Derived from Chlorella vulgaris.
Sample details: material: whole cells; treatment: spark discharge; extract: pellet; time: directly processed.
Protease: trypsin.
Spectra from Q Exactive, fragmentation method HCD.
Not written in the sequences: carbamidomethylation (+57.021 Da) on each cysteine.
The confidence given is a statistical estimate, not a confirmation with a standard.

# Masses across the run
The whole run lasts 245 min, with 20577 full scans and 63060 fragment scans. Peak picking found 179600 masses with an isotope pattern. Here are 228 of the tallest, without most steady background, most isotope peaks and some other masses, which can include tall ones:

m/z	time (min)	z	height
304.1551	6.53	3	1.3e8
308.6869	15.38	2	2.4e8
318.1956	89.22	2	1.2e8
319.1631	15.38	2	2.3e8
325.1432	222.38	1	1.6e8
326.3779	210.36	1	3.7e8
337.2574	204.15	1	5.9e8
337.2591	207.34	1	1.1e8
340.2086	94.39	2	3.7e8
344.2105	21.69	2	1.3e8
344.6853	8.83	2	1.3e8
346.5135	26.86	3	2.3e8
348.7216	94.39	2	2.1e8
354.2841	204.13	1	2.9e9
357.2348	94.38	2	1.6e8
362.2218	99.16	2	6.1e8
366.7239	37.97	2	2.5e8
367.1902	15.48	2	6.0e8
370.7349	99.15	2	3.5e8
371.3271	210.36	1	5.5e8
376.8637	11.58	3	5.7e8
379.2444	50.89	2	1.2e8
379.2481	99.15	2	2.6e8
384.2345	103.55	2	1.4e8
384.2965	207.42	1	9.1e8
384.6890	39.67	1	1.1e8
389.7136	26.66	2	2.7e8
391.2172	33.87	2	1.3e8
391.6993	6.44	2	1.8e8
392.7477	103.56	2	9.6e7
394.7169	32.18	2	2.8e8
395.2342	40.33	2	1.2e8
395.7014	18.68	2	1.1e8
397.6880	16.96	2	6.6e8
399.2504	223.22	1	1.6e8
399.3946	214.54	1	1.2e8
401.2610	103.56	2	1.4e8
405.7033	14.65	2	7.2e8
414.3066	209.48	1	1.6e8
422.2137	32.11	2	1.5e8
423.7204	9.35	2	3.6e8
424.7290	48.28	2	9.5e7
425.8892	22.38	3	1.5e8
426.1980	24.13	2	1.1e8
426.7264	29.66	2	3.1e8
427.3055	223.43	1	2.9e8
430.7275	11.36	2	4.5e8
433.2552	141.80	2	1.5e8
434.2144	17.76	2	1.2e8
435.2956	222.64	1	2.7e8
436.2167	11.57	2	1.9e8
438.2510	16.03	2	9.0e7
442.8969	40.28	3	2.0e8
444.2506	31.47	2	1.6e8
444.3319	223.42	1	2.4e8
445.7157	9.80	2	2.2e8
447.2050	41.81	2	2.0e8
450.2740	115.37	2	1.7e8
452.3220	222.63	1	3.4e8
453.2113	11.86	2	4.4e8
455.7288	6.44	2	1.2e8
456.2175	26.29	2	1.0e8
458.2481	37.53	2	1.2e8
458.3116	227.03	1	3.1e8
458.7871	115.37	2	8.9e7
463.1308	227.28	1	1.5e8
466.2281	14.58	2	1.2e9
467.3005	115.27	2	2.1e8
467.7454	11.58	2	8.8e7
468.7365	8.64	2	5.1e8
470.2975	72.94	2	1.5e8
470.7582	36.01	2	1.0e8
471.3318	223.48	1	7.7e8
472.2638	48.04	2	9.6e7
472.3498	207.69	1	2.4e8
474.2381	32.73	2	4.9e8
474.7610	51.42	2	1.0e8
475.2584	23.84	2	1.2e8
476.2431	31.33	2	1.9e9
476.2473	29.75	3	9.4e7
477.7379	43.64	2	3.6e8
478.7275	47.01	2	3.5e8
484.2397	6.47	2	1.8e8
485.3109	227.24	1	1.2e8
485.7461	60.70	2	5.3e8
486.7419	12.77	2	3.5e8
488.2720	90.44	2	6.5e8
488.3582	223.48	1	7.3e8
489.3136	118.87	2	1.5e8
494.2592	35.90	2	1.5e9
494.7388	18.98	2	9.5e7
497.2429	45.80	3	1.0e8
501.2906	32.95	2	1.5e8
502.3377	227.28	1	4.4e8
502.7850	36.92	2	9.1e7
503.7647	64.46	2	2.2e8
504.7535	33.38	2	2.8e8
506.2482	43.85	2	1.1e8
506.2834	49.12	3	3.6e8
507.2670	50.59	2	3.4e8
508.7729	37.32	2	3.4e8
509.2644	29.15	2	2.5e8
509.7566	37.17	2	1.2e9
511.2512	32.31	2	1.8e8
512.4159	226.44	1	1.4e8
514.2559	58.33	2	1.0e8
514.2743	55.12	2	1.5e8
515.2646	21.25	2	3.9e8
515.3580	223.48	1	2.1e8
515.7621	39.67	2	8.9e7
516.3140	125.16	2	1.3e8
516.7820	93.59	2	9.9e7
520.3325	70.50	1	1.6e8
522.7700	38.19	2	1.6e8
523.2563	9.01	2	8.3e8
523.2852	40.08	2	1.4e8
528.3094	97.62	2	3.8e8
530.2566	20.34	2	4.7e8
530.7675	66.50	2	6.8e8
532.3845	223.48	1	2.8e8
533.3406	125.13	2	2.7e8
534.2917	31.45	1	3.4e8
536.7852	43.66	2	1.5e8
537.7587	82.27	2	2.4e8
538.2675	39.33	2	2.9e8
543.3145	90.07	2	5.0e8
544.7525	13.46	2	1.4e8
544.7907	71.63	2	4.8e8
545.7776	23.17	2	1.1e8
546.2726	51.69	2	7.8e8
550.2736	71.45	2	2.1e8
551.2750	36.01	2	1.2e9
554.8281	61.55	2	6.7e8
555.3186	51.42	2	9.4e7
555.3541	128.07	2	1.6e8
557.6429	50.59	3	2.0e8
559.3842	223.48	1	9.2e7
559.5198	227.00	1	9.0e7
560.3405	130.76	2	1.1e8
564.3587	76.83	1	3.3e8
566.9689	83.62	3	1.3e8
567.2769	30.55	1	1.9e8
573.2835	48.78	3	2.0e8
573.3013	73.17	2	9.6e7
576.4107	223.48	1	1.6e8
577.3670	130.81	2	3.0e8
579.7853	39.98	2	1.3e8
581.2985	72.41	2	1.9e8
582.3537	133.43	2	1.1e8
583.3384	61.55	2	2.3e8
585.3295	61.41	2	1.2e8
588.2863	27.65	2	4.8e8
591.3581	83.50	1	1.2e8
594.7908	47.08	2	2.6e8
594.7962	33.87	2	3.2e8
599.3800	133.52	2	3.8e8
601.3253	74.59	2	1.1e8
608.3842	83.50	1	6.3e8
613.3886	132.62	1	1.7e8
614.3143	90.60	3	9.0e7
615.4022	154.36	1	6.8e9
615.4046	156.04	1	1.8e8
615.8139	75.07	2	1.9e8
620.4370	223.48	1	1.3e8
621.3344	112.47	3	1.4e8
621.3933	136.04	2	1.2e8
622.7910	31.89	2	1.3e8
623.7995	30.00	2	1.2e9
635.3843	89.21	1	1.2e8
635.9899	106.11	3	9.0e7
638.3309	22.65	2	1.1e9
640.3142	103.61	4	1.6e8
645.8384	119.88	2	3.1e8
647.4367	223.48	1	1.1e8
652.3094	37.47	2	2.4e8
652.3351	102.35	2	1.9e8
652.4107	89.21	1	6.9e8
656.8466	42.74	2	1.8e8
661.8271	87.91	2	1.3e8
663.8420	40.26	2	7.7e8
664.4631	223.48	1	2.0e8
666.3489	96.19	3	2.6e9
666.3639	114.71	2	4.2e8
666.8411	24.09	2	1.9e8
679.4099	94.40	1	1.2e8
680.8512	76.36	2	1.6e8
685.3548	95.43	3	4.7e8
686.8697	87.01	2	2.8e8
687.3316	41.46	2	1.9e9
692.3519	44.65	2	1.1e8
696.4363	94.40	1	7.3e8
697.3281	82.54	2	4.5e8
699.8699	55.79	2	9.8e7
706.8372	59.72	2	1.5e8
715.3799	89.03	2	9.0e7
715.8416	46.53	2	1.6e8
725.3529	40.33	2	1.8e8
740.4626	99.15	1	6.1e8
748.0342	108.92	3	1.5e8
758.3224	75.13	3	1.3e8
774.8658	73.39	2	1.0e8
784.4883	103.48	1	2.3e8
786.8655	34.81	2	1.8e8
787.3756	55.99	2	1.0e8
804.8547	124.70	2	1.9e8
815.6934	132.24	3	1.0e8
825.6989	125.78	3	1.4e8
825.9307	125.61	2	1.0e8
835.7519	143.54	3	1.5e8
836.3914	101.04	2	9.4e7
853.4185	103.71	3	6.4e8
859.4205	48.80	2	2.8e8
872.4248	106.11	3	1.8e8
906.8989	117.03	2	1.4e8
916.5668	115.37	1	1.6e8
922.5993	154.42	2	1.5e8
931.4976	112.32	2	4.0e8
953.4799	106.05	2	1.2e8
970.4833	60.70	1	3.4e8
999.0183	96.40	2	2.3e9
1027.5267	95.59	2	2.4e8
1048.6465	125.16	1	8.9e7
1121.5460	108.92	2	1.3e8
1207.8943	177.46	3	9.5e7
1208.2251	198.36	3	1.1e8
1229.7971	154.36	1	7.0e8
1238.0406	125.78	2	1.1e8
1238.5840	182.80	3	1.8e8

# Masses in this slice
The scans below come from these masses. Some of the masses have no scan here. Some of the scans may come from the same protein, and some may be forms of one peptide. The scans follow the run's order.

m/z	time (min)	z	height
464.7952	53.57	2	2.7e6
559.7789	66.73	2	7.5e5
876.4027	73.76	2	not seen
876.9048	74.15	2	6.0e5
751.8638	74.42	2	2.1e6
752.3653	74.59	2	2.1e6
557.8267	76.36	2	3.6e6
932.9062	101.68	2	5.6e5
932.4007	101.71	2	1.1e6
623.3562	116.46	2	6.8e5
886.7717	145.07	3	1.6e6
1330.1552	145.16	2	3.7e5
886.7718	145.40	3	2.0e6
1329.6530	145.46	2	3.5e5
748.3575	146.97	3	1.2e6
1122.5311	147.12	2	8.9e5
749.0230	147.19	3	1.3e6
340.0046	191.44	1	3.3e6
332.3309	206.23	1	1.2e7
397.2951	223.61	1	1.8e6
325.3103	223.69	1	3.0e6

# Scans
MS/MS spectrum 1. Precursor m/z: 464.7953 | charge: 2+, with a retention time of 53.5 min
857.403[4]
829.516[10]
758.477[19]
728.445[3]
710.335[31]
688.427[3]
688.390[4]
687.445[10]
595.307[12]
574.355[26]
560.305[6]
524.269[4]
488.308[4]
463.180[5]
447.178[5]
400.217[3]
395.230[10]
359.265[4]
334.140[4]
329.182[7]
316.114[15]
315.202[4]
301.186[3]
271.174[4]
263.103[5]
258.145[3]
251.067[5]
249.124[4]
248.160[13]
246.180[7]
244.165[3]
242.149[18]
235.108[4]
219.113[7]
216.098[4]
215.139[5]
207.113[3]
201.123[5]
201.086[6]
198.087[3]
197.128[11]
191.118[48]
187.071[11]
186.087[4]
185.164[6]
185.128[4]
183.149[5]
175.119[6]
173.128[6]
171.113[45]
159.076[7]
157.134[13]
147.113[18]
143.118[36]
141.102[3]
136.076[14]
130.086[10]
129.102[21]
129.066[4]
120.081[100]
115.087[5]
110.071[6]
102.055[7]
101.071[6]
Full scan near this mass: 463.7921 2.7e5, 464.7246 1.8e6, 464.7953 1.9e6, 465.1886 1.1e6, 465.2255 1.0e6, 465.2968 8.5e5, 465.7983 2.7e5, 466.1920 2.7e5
Best match: VAAIGSALVK
Estimated probability: 99%
Explained peaks:
129.10  y1-H2O
130.09  y1-NH3
143.12  a2
147.11  y1
171.11  b2
198.09  internal GSA-H2O
216.10  internal GSA
242.15  b3
246.18  y2
258.15  internal IGS
329.18  internal AIGS
359.27  y3
574.36  y6
687.45  y7
758.48  y8
829.52  y9
Another precursor seems to contribute: AFDAEFTK, 2+, precursor 464.72. Ions: b2 219.11, y2 248.16, b3 334.14, y3 395.23, y4 524.27, y5 595.31, y6 710.34, y7 857.40

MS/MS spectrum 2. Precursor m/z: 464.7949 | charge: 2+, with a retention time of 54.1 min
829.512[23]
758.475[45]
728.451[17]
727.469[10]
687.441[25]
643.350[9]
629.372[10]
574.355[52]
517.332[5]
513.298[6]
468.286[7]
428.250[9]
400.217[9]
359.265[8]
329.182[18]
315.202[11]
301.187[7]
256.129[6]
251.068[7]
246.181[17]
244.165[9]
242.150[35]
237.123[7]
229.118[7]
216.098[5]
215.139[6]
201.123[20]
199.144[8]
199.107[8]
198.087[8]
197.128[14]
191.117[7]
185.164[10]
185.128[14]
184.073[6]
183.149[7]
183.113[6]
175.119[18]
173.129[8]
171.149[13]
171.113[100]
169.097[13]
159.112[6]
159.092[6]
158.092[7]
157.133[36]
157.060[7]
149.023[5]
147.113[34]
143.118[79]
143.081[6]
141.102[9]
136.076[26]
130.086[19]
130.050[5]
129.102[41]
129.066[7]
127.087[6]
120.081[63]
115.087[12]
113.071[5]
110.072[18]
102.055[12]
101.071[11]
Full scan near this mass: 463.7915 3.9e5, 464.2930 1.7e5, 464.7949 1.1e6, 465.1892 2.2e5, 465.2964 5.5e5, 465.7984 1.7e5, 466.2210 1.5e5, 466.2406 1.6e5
Same precursor as scan 1. Recurring here: that scan's b3, y1, y2, y3, y6, y7, y8 and y9.
Best match: VAAIGSALVK
Estimated probability: 99%
Explained peaks:
115.09  internal AA-CO
129.10  y1-H2O
130.09  y1-NH3
143.08  internal AA
143.12  a2
147.11  y1
157.13  internal AI-CO
171.11  b2
185.13  internal AI
198.09  internal GSA-H2O
216.10  internal GSA
242.15  b3
246.18  y2
329.18  internal AIGS
359.27  y3
517.33  y5
574.36  y6
687.44  y7
758.48  y8
829.51  y9

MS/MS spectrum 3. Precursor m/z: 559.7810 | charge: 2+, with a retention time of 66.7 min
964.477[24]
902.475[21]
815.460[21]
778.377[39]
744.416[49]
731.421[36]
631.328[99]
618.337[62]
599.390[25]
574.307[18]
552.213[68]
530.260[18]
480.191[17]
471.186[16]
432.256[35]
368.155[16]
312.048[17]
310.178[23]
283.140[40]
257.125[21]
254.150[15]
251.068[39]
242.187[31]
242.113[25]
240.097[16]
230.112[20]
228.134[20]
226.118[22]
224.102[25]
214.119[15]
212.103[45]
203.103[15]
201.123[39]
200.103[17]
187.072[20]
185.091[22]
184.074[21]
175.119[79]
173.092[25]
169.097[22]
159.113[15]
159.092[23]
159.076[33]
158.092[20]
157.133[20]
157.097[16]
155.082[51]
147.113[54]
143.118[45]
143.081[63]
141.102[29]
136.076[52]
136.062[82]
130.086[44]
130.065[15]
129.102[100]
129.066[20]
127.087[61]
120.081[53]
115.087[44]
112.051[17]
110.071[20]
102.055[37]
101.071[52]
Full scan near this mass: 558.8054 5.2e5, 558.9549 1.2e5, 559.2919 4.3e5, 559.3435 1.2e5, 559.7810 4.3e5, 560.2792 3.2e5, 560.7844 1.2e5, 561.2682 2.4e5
Best match: GPSVFTGYYK
Estimated probability: 85%
Explained peaks:
120.08  imm F
127.09  a2
129.10  y1-H2O
130.09  y1-NH3
136.08  imm Y
147.11  y1
155.08  b2
214.12  a3
224.10  b3-H2O
242.11  b3
310.18  y2
530.26  y4
778.38  y6
964.48  y8

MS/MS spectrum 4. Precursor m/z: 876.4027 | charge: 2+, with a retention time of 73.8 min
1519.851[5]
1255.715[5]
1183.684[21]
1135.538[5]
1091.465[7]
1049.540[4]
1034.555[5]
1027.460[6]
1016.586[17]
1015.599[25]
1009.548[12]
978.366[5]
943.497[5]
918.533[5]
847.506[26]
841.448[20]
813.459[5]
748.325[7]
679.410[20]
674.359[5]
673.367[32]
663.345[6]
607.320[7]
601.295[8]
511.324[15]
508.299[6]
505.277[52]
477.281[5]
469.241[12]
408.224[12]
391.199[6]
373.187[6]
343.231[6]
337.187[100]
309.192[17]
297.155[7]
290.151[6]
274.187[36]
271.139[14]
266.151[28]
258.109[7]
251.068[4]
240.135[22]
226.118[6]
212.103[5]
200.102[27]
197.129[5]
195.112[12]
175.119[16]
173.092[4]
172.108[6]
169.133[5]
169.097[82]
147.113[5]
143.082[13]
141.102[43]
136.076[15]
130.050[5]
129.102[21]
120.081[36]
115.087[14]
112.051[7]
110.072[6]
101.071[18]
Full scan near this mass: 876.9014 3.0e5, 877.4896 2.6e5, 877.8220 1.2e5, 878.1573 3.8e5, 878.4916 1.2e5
Best match: AAFTAAQLDDM(+15.99)PDDVR
Estimated probability: 85%
Explained peaks:
101.07  imm Q
115.09  a2
120.08  imm F
143.08  b2
175.12  y1
274.19  y2
290.15  b3
373.19  b4-H2O
391.20  b4
601.30  y5
748.33  y6
1091.47  y9

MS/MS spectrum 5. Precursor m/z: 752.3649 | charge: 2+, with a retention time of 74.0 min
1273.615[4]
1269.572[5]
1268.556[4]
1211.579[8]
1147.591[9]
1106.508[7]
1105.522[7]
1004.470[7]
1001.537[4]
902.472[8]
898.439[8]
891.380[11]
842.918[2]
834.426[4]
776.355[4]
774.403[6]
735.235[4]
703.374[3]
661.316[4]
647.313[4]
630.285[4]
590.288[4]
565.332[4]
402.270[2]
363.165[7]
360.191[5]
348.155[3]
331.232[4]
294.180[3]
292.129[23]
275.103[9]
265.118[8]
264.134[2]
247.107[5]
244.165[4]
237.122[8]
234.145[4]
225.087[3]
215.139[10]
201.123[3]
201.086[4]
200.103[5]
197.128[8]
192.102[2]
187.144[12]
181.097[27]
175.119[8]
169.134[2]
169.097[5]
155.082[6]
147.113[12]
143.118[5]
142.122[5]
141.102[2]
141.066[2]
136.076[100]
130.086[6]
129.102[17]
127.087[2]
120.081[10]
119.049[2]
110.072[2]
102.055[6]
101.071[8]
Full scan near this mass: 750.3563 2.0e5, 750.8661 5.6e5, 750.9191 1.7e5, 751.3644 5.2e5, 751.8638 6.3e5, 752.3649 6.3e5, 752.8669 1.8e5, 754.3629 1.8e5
Best match: YQAEIDAM(+15.99)YAALK with an M+1 precursor
Estimated probability: 99%
Explained peaks:
101.07  imm Q
102.06  imm E
129.10  y1-H2O
130.09  y1-NH3
136.08  imm Y
147.11  y1
264.13  a2
275.10  b2-NH3
292.13  b2
331.23  y3
363.17  b3
402.27  y4
565.33  y5
898.44  y8
1147.59  y11-CH4SO

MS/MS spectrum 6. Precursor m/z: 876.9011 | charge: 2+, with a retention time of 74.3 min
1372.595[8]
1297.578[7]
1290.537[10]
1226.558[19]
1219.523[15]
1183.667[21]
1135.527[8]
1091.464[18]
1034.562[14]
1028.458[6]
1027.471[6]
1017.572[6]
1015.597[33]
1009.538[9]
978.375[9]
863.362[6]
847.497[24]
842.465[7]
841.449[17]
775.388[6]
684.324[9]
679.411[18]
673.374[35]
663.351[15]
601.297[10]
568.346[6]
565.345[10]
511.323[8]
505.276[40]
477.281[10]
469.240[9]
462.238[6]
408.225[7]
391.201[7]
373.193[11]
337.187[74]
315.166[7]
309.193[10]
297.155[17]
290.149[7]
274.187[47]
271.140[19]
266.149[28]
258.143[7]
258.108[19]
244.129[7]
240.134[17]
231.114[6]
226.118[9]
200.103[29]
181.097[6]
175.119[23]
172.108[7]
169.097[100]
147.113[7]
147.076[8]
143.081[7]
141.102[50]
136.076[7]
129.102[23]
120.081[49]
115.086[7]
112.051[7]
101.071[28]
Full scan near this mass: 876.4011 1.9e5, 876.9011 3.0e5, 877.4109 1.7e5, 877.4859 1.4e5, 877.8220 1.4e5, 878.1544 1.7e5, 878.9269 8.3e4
Best match: AAFTAAQLDDM(+15.99)PDDVR with an M+1 precursor
Estimated probability: 99%
Explained peaks:
101.07  imm Q
115.09  a2
120.08  imm F
143.08  b2
175.12  y1
226.12  internal TAA-H2O
244.13  internal TAA
271.14  internal AAQ
274.19  y2
290.15  b3
373.19  b4-H2O
391.20  b4
462.24  b5
601.30  y5
863.36  y7
978.38  y8
1027.47  y9-CH4SO
1091.46  y9
1219.52  y10
1226.56  y11-CH4SO

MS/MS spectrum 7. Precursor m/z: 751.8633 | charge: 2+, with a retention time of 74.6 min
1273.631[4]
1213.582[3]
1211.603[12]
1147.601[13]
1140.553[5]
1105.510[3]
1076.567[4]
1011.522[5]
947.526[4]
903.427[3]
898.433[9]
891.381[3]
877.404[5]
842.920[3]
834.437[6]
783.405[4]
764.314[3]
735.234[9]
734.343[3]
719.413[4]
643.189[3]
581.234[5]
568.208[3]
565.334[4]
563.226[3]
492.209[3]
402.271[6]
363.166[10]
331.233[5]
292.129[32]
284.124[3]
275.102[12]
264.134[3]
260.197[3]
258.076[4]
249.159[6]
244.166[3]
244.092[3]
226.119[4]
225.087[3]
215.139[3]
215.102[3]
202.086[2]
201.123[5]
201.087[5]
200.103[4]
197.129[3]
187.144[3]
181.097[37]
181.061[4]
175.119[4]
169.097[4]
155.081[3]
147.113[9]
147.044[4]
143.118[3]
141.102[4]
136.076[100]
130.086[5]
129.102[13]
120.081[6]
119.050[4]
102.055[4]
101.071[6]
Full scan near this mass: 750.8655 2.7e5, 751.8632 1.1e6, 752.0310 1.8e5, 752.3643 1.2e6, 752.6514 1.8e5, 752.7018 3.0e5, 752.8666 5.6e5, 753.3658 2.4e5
Best match: YQAEIDAM(+15.99)YAALK
Estimated probability: 99%
Explained peaks:
101.07  imm Q
102.06  imm E
129.10  y1-H2O
130.09  y1-NH3
136.08  imm Y
147.11  y1
200.10  internal QA
201.09  internal AE
260.20  y2
264.13  a2
275.10  b2-NH3
292.13  b2
331.23  y3
363.17  b3
402.27  y4
492.21  b4
565.33  y5
719.41  y7-CH4SO
783.41  y7
834.44  y8-CH4SO
898.43  y8
1011.52  y9
1076.57  y10-CH4SO
1140.55  y10
1147.60  y11-CH4SO
1211.60  y11

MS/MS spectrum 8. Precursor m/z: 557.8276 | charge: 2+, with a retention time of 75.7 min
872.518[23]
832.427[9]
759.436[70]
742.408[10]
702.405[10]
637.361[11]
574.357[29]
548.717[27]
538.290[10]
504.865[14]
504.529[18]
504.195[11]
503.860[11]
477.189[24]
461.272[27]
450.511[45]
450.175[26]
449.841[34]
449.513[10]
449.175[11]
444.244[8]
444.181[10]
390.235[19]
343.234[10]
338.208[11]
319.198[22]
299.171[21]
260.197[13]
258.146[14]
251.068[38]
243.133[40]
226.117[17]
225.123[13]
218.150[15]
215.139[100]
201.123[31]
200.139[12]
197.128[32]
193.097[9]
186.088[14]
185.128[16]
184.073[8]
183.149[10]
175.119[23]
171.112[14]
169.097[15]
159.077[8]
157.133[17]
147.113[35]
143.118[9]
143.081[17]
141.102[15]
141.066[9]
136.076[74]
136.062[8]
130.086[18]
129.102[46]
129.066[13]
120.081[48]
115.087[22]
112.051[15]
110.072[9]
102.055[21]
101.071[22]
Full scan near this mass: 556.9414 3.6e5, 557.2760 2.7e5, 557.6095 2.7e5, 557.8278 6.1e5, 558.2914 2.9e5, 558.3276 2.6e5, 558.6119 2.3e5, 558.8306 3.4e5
Best match: ELLGQLAATAK
Estimated probability: 99%
Explained peaks:
101.07  imm Q
102.06  a1
129.10  y1-H2O
130.09  y1-NH3
147.11  y1
200.14  y2-H2O
201.12  y2-NH3
215.14  a2
218.15  y2
225.12  b2-H2O
243.13  b2
299.17  internal LGQ
319.20  y3
338.21  b3-H2O
390.24  y4
444.24  y5-NH3
461.27  y5
574.36  y6
637.36  b6-NH3
742.41  y8-NH3
759.44  y8
872.52  y9

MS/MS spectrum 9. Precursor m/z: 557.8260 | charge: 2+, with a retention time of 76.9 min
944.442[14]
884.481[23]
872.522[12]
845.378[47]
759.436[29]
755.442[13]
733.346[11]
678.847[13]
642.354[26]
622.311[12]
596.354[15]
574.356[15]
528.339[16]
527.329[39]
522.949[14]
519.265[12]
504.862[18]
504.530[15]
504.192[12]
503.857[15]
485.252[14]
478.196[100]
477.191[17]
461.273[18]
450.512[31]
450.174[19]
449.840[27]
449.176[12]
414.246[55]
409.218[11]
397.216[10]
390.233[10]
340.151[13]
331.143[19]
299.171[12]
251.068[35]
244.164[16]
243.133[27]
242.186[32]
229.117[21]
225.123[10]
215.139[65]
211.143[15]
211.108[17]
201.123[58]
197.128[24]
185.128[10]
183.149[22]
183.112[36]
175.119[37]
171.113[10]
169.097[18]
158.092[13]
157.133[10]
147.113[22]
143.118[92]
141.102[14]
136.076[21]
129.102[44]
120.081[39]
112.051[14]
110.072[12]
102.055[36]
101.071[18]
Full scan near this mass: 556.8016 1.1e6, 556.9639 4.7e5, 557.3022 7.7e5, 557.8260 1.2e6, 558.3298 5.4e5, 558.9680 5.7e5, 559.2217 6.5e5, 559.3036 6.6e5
Same precursor as scan 8. Recurring here: that scan's b2, y1, y4, y5, y6, y8 and y9.
Best match: ELLGQLAATAK
Estimated probability: 99%
Explained peaks:
101.07  imm Q
102.06  a1
129.10  y1-H2O
147.11  y1
201.12  y2-NH3
215.14  a2
225.12  b2-H2O
243.13  b2
390.23  y4
461.27  y5
574.36  y6
759.44  y8
872.52  y9

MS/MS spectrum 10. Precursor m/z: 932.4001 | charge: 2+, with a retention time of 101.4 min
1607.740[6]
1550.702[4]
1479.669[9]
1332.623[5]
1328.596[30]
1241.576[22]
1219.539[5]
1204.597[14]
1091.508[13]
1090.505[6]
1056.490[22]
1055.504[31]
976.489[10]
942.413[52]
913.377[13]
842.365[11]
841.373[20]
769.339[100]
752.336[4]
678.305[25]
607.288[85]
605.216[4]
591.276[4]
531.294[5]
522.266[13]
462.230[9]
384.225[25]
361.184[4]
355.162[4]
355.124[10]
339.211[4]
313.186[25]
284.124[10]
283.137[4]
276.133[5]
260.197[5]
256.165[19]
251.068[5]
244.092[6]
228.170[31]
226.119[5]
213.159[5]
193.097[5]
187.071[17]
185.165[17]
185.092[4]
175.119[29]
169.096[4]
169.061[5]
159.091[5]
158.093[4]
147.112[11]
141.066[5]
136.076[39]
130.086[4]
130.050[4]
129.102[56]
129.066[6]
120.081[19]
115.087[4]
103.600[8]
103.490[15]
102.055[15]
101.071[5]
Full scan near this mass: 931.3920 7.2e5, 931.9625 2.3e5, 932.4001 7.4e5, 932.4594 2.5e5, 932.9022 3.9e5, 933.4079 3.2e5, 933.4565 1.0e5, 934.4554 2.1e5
Best match: EGEGYSWLTYSETGER
Estimated probability: 90%
Explained peaks:
102.06  a1
136.08  imm Y
158.09  y1-NH3
159.09  imm W
169.06  b2-H2O
175.12  y1
187.07  b2
244.09  internal GEG
355.12  b4-H2O
361.18  y3
462.23  y4
591.28  y5
605.22  b6-H2O
678.31  y6
841.37  y7
942.41  y8
1055.50  y9
1241.58  y10
1328.60  y11

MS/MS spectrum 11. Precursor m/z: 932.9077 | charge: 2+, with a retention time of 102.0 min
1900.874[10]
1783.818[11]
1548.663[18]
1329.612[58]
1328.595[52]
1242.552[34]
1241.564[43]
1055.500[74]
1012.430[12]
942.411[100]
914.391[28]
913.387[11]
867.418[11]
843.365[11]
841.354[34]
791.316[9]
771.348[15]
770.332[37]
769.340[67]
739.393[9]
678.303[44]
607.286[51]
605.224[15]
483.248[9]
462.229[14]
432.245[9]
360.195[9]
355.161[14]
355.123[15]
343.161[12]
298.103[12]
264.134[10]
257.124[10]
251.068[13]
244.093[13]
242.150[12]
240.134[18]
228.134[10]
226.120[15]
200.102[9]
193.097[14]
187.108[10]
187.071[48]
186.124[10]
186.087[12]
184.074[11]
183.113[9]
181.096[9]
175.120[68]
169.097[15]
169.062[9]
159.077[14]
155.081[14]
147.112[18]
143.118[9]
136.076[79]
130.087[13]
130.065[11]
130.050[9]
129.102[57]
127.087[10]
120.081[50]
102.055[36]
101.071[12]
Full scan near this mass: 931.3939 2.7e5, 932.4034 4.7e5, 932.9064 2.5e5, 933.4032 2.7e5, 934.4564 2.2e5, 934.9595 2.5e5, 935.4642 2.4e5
Best match: EGEGYSWLTYSETGER with an M+1 precursor
Estimated probability: 99%
Explained peaks:
102.06  a1
136.08  imm Y
159.08  a2
169.06  b2-H2O
175.12  y1
187.07  b2
244.09  internal GEG
298.10  b3-H2O
355.12  b4-H2O
462.23  y4
605.22  b6-H2O
678.30  y6
841.35  y7
942.41  y8
1055.50  y9
1241.56  y10
1328.60  y11

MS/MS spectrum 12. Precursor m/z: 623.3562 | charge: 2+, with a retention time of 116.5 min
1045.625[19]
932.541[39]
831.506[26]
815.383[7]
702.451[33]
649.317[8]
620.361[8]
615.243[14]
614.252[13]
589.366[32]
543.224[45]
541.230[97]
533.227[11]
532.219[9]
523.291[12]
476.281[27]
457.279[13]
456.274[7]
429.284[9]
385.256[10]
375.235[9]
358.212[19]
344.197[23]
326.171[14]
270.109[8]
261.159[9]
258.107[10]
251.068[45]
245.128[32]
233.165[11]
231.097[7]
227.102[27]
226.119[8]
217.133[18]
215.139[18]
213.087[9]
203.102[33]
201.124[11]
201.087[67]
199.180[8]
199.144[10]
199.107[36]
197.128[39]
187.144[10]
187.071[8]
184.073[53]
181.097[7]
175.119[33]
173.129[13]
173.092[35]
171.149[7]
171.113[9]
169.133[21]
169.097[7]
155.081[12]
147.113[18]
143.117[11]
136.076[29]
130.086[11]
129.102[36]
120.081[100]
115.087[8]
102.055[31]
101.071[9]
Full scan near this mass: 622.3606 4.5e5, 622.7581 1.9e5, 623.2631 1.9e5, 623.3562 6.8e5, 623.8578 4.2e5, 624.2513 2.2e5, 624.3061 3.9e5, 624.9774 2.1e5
Best match: AELTELITSLR
Estimated probability: 99%
Explained peaks:
102.06  imm E
173.09  a2
175.12  y1
201.09  b2
358.21  y3-NH3
375.24  y3
476.28  y4
589.37  y5
702.45  y6
932.54  y8
1045.63  y9

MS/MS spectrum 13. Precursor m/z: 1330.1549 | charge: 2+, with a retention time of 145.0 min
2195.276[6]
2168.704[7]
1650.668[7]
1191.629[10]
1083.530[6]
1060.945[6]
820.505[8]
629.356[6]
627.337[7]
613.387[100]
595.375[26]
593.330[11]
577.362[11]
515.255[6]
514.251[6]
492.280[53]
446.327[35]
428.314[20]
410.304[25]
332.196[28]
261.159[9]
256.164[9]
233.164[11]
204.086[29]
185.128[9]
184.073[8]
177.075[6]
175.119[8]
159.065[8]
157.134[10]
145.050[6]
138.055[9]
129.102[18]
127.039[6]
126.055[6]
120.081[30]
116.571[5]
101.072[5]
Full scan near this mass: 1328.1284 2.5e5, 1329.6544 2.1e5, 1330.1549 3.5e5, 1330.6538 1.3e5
Best match: AIFIESPDNM(+15.99)FSVENELLTPTFK with an M+1 precursor
Estimated probability: 60%
Explained peaks:
120.08  imm F
129.10  y1-H2O
157.13  a2
185.13  b2
332.20  b3
492.28  y4
593.33  y5
1191.63  y10

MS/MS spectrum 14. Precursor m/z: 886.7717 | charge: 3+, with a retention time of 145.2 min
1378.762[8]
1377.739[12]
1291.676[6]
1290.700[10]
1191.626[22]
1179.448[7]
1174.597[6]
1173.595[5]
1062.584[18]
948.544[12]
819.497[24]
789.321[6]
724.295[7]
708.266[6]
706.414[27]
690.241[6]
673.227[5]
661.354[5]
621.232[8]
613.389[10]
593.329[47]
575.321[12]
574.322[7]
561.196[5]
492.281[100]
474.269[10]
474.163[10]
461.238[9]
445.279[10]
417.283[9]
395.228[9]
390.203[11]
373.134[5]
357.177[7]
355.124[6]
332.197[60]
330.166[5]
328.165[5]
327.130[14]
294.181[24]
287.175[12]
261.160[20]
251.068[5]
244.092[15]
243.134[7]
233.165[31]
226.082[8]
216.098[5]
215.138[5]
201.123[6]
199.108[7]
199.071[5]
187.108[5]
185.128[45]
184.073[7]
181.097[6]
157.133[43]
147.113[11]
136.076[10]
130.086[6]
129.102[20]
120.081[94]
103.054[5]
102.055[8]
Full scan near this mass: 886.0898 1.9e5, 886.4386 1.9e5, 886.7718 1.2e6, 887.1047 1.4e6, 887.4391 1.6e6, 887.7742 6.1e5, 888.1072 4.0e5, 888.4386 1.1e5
Best match: AIFIESPDNM(+15.99)FSVENELLTPTFK
Estimated probability: 99%
Explained peaks:
102.06  imm E
120.08  imm F
129.10  y1-H2O
130.09  y1-NH3
147.11  y1
157.13  a2
181.10  internal TP-H2O
185.13  b2
187.11  internal SV
199.11  internal TP
215.14  internal LT
216.10  internal EN-CO
226.08  internal EN-H2O
233.17  internal IF-CO
243.13  internal IE
244.09  internal EN
261.16  internal IF
294.18  y2
327.13  internal PDN
330.17  internal IES
332.20  b3
355.12  internal ENE-H2O
357.18  internal NEL
373.13  internal ENE
390.20  internal FIE
395.23  y3
417.28  a4
445.28  b4
474.16  internal PDNM(+15.99)
474.27  y4-H2O
492.28  y4
574.32  b5
575.32  y5-H2O
593.33  y5
621.23  internal PDNM(+15.99)F
661.35  b6
706.41  y6
708.27  internal PDNM(+15.99)FS
819.50  y7
948.54  y8
1062.58  y9
1174.60  y10-NH3
1191.63  y10
1290.70  y11

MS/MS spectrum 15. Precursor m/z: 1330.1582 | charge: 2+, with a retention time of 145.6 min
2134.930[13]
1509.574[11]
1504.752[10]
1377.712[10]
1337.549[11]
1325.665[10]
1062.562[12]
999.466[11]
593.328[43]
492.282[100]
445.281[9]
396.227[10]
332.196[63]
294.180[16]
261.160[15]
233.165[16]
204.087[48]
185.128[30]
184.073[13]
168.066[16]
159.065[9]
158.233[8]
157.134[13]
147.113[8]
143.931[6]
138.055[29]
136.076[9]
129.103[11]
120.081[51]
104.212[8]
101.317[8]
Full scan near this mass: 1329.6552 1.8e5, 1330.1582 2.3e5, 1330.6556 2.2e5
Best match: AIFIESPDNM(+15.99)FSVENELLTPTFK with an M+1 precursor
Estimated probability: 90%
Explained peaks:
120.08  imm F
129.10  y1-H2O
147.11  y1
157.13  a2
185.13  b2
233.17  internal IF-CO
261.16  internal IF
294.18  y2
332.20  b3
445.28  b4
492.28  y4
593.33  y5
999.47  y17²⁺
1062.56  y9
1377.71  y12

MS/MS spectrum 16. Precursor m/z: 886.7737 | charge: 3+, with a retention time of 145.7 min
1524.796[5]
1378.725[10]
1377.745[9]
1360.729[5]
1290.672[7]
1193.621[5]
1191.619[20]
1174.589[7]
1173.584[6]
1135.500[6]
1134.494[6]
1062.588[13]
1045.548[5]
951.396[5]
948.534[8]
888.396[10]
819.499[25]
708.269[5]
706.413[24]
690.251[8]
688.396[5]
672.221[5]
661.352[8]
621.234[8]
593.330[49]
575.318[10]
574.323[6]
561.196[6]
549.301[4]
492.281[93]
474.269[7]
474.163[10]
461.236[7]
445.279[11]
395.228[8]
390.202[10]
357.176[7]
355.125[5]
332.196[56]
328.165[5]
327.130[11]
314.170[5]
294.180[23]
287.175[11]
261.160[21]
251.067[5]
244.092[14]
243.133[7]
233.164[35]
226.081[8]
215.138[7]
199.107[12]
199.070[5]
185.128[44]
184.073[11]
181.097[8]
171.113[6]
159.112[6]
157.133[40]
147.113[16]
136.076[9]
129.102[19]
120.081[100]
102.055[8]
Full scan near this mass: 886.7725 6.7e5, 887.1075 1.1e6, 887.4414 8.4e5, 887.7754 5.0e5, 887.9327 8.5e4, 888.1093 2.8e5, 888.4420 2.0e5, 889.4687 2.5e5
Same precursor as scan 14. The peaks in common include scan 14's y4, y5, y6, y7, y8, y9, y10 and y11.
Best match: AIFIESPDNM(+15.99)FSVENELLTPTFK
Estimated probability: 99%
Explained peaks:
102.06  imm E
120.08  imm F
129.10  y1-H2O
147.11  y1
157.13  a2
171.11  internal TP-CO
181.10  internal TP-H2O
185.13  b2
199.11  internal TP
215.14  internal LT
226.08  internal EN-H2O
233.16  internal IF-CO
243.13  internal IE
244.09  internal EN
261.16  internal IF
294.18  y2
327.13  internal PDN
332.20  b3
357.18  internal NEL
390.20  internal FIE
395.23  y3
445.28  b4
474.16  internal PDNM(+15.99)
474.27  y4-H2O
492.28  y4
574.32  b5
575.32  y5-H2O
593.33  y5
621.23  internal PDNM(+15.99)F
661.35  b6
688.40  y6-H2O
706.41  y6
708.27  internal PDNM(+15.99)FS
819.50  y7
948.53  y8
1045.55  y9-NH3
1062.59  y9
1134.49  b10
1135.50  b10 13C
1174.59  y10-NH3
1191.62  y10
1290.67  y11
1377.75  y12
1524.80  y13

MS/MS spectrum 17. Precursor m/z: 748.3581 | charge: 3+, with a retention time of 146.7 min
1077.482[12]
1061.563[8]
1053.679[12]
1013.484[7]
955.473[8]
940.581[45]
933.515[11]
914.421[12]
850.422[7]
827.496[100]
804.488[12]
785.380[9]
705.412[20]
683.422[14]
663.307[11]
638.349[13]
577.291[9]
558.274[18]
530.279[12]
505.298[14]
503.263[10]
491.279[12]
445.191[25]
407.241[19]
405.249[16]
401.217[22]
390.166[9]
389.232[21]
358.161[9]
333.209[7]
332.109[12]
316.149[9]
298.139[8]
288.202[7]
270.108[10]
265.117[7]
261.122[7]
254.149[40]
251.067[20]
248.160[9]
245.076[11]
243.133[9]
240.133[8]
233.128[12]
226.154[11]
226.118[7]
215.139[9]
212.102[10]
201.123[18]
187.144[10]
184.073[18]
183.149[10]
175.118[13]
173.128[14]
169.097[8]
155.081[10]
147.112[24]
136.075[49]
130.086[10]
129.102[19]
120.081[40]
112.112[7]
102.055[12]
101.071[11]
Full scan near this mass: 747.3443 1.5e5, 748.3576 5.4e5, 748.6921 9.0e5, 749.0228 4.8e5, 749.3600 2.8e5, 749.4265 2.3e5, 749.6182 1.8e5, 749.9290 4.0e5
Best match: DGPPPIPYESLYEM(+15.99)FSASVK
Estimated probability: 90%
Explained peaks:
102.06  imm E
120.08  imm F
129.10  y1-H2O
130.09  y1-NH3
136.08  imm Y
147.11  y1
270.11  b3
333.21  y3
390.17  internal PYE
405.25  internal PPPI
491.28  y5
577.29  b6
638.35  y6
785.38  y7
850.42  y8-CH4SO
914.42  y8
1013.48  y9-CH4SO
1077.48  y9

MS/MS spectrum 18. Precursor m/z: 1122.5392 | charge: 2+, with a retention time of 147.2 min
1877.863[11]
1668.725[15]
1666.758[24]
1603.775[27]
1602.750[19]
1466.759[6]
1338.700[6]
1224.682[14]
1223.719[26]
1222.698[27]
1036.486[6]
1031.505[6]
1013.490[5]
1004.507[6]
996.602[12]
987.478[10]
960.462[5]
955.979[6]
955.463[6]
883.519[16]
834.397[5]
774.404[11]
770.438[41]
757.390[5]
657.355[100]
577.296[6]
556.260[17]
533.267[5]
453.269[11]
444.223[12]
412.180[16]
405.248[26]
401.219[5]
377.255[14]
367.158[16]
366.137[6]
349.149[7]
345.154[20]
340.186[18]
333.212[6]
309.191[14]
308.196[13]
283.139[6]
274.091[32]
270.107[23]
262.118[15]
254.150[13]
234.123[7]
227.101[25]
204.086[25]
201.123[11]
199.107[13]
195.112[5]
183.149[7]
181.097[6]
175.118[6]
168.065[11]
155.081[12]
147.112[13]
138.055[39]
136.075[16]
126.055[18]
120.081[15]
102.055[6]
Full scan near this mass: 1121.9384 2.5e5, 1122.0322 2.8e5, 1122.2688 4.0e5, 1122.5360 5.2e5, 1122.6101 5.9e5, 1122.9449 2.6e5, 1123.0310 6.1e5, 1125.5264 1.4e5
Best match: DGPPPIPYESLYEM(+15.99)FSASVK with an M+1 precursor
Estimated probability: 55%
Explained peaks:
102.06  imm E
120.08  imm F
136.08  imm Y
147.11  y1
270.11  b3
333.21  y3
349.15  b4-H2O
367.16  b4
577.30  b6
987.48  y17²⁺
1013.49  y9-CH4SO
1666.76  y14

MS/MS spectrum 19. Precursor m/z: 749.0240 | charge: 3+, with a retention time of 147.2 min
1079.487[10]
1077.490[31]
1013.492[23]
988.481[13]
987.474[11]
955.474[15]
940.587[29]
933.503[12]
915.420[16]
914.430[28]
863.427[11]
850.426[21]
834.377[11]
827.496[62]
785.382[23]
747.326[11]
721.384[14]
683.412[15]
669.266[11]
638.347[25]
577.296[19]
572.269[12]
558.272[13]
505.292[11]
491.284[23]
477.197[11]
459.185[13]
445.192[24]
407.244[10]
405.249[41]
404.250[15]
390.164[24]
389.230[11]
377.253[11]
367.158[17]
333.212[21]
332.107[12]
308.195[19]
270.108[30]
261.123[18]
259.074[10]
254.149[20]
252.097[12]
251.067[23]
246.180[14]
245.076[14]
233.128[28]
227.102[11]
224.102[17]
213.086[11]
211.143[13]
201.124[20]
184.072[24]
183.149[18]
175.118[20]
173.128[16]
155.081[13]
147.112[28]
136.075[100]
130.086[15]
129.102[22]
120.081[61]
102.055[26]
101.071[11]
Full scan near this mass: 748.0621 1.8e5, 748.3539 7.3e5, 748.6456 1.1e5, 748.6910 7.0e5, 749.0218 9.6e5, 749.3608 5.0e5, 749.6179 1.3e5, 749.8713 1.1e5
Best match: DGPPPIPYESLYEM(+15.99)FSASVK with an M+2 precursor
Estimated probability: 99%
Explained peaks:
102.06  imm E
120.08  imm F
129.10  y1-H2O
130.09  y1-NH3
136.08  imm Y
147.11  y1
246.18  y2
252.10  b3-H2O
270.11  b3
308.20  internal PPI
333.21  y3
367.16  b4
390.16  internal PYE
404.25  y4
405.25  internal PPPI
477.20  internal PYES
491.28  y5
577.30  b6
638.35  y6
721.38  y7-CH4SO
785.38  y7
850.43  y8-CH4SO
914.43  y8
955.47  y17-CH4SO²⁺
987.47  y17²⁺
1013.49  y9-CH4SO
1077.49  y9

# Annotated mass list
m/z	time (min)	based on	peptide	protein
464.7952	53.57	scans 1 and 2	VAAIGSALVK	Long-chain-fatty-acid--CoA ligase (A0A9D4YVZ4)
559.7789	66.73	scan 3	GPSVFTGYYK	Long-chain-fatty-acid--CoA ligase (A0A9D4YVZ4)
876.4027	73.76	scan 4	AAFTAAQLDDM(+15.99)PDDVR	Prefoldin subunit 1 (A0A9D4THX0)
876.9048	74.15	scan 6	AAFTAAQLDDM(+15.99)PDDVR with an M+1 precursor	Prefoldin subunit 1 (A0A9D4THX0)
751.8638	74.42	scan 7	YQAEIDAM(+15.99)YAALK	Long-chain-fatty-acid--CoA ligase (A0A9D4YVZ4)
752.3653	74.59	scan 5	YQAEIDAM(+15.99)YAALK with an M+1 precursor	Long-chain-fatty-acid--CoA ligase (A0A9D4YVZ4)
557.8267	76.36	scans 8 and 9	ELLGQLAATAK	Long-chain-fatty-acid--CoA ligase (A0A9D4YVZ4)
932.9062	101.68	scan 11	EGEGYSWLTYSETGER with an M+1 precursor	Long-chain-fatty-acid--CoA ligase (A0A9D4YVZ4)
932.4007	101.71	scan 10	EGEGYSWLTYSETGER	Long-chain-fatty-acid--CoA ligase (A0A9D4YVZ4)
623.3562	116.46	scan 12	AELTELITSLR	Prefoldin subunit 1 (A0A9D4THX0)
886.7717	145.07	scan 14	AIFIESPDNM(+15.99)FSVENELLTPTFK	Long-chain-fatty-acid--CoA ligase (A0A9D4YVZ4)
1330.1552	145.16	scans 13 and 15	AIFIESPDNM(+15.99)FSVENELLTPTFK with an M+1 precursor	Long-chain-fatty-acid--CoA ligase (A0A9D4YVZ4)
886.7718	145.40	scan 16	AIFIESPDNM(+15.99)FSVENELLTPTFK	Long-chain-fatty-acid--CoA ligase (A0A9D4YVZ4)
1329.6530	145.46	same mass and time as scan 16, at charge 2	AIFIESPDNM(+15.99)FSVENELLTPTFK	Long-chain-fatty-acid--CoA ligase (A0A9D4YVZ4)
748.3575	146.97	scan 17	DGPPPIPYESLYEM(+15.99)FSASVK	Long-chain-fatty-acid--CoA ligase (A0A9D4YVZ4)
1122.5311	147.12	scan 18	DGPPPIPYESLYEM(+15.99)FSASVK with an M+1 precursor (uncertain)	Long-chain-fatty-acid--CoA ligase (A0A9D4YVZ4), if the peptide is right
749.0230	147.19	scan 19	DGPPPIPYESLYEM(+15.99)FSASVK with an M+2 precursor	Long-chain-fatty-acid--CoA ligase (A0A9D4YVZ4)
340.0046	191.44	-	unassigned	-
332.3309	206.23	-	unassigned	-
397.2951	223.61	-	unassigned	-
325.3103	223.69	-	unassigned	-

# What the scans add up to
- Scans 1, 2, 3, 5, 7, 8, 9, 10, 11, 14, 15, 16, 17 and 19: 7 peptides of Long-chain-fatty-acid--CoA ligase (D9Q98_005564, A0A9D4YVZ4). These scans cover residues 36-55, 67-92, 469-478, 590-600, 612-634 and 644-656 of its 664 residues. Scans 13 and 18 may belong here too.
- Scans 4, 6 and 12: 2 peptides of Prefoldin subunit 1 (D9Q98_007943, A0A9D4THX0). These scans cover residues 40-55 and 106-116 of its 118 residues.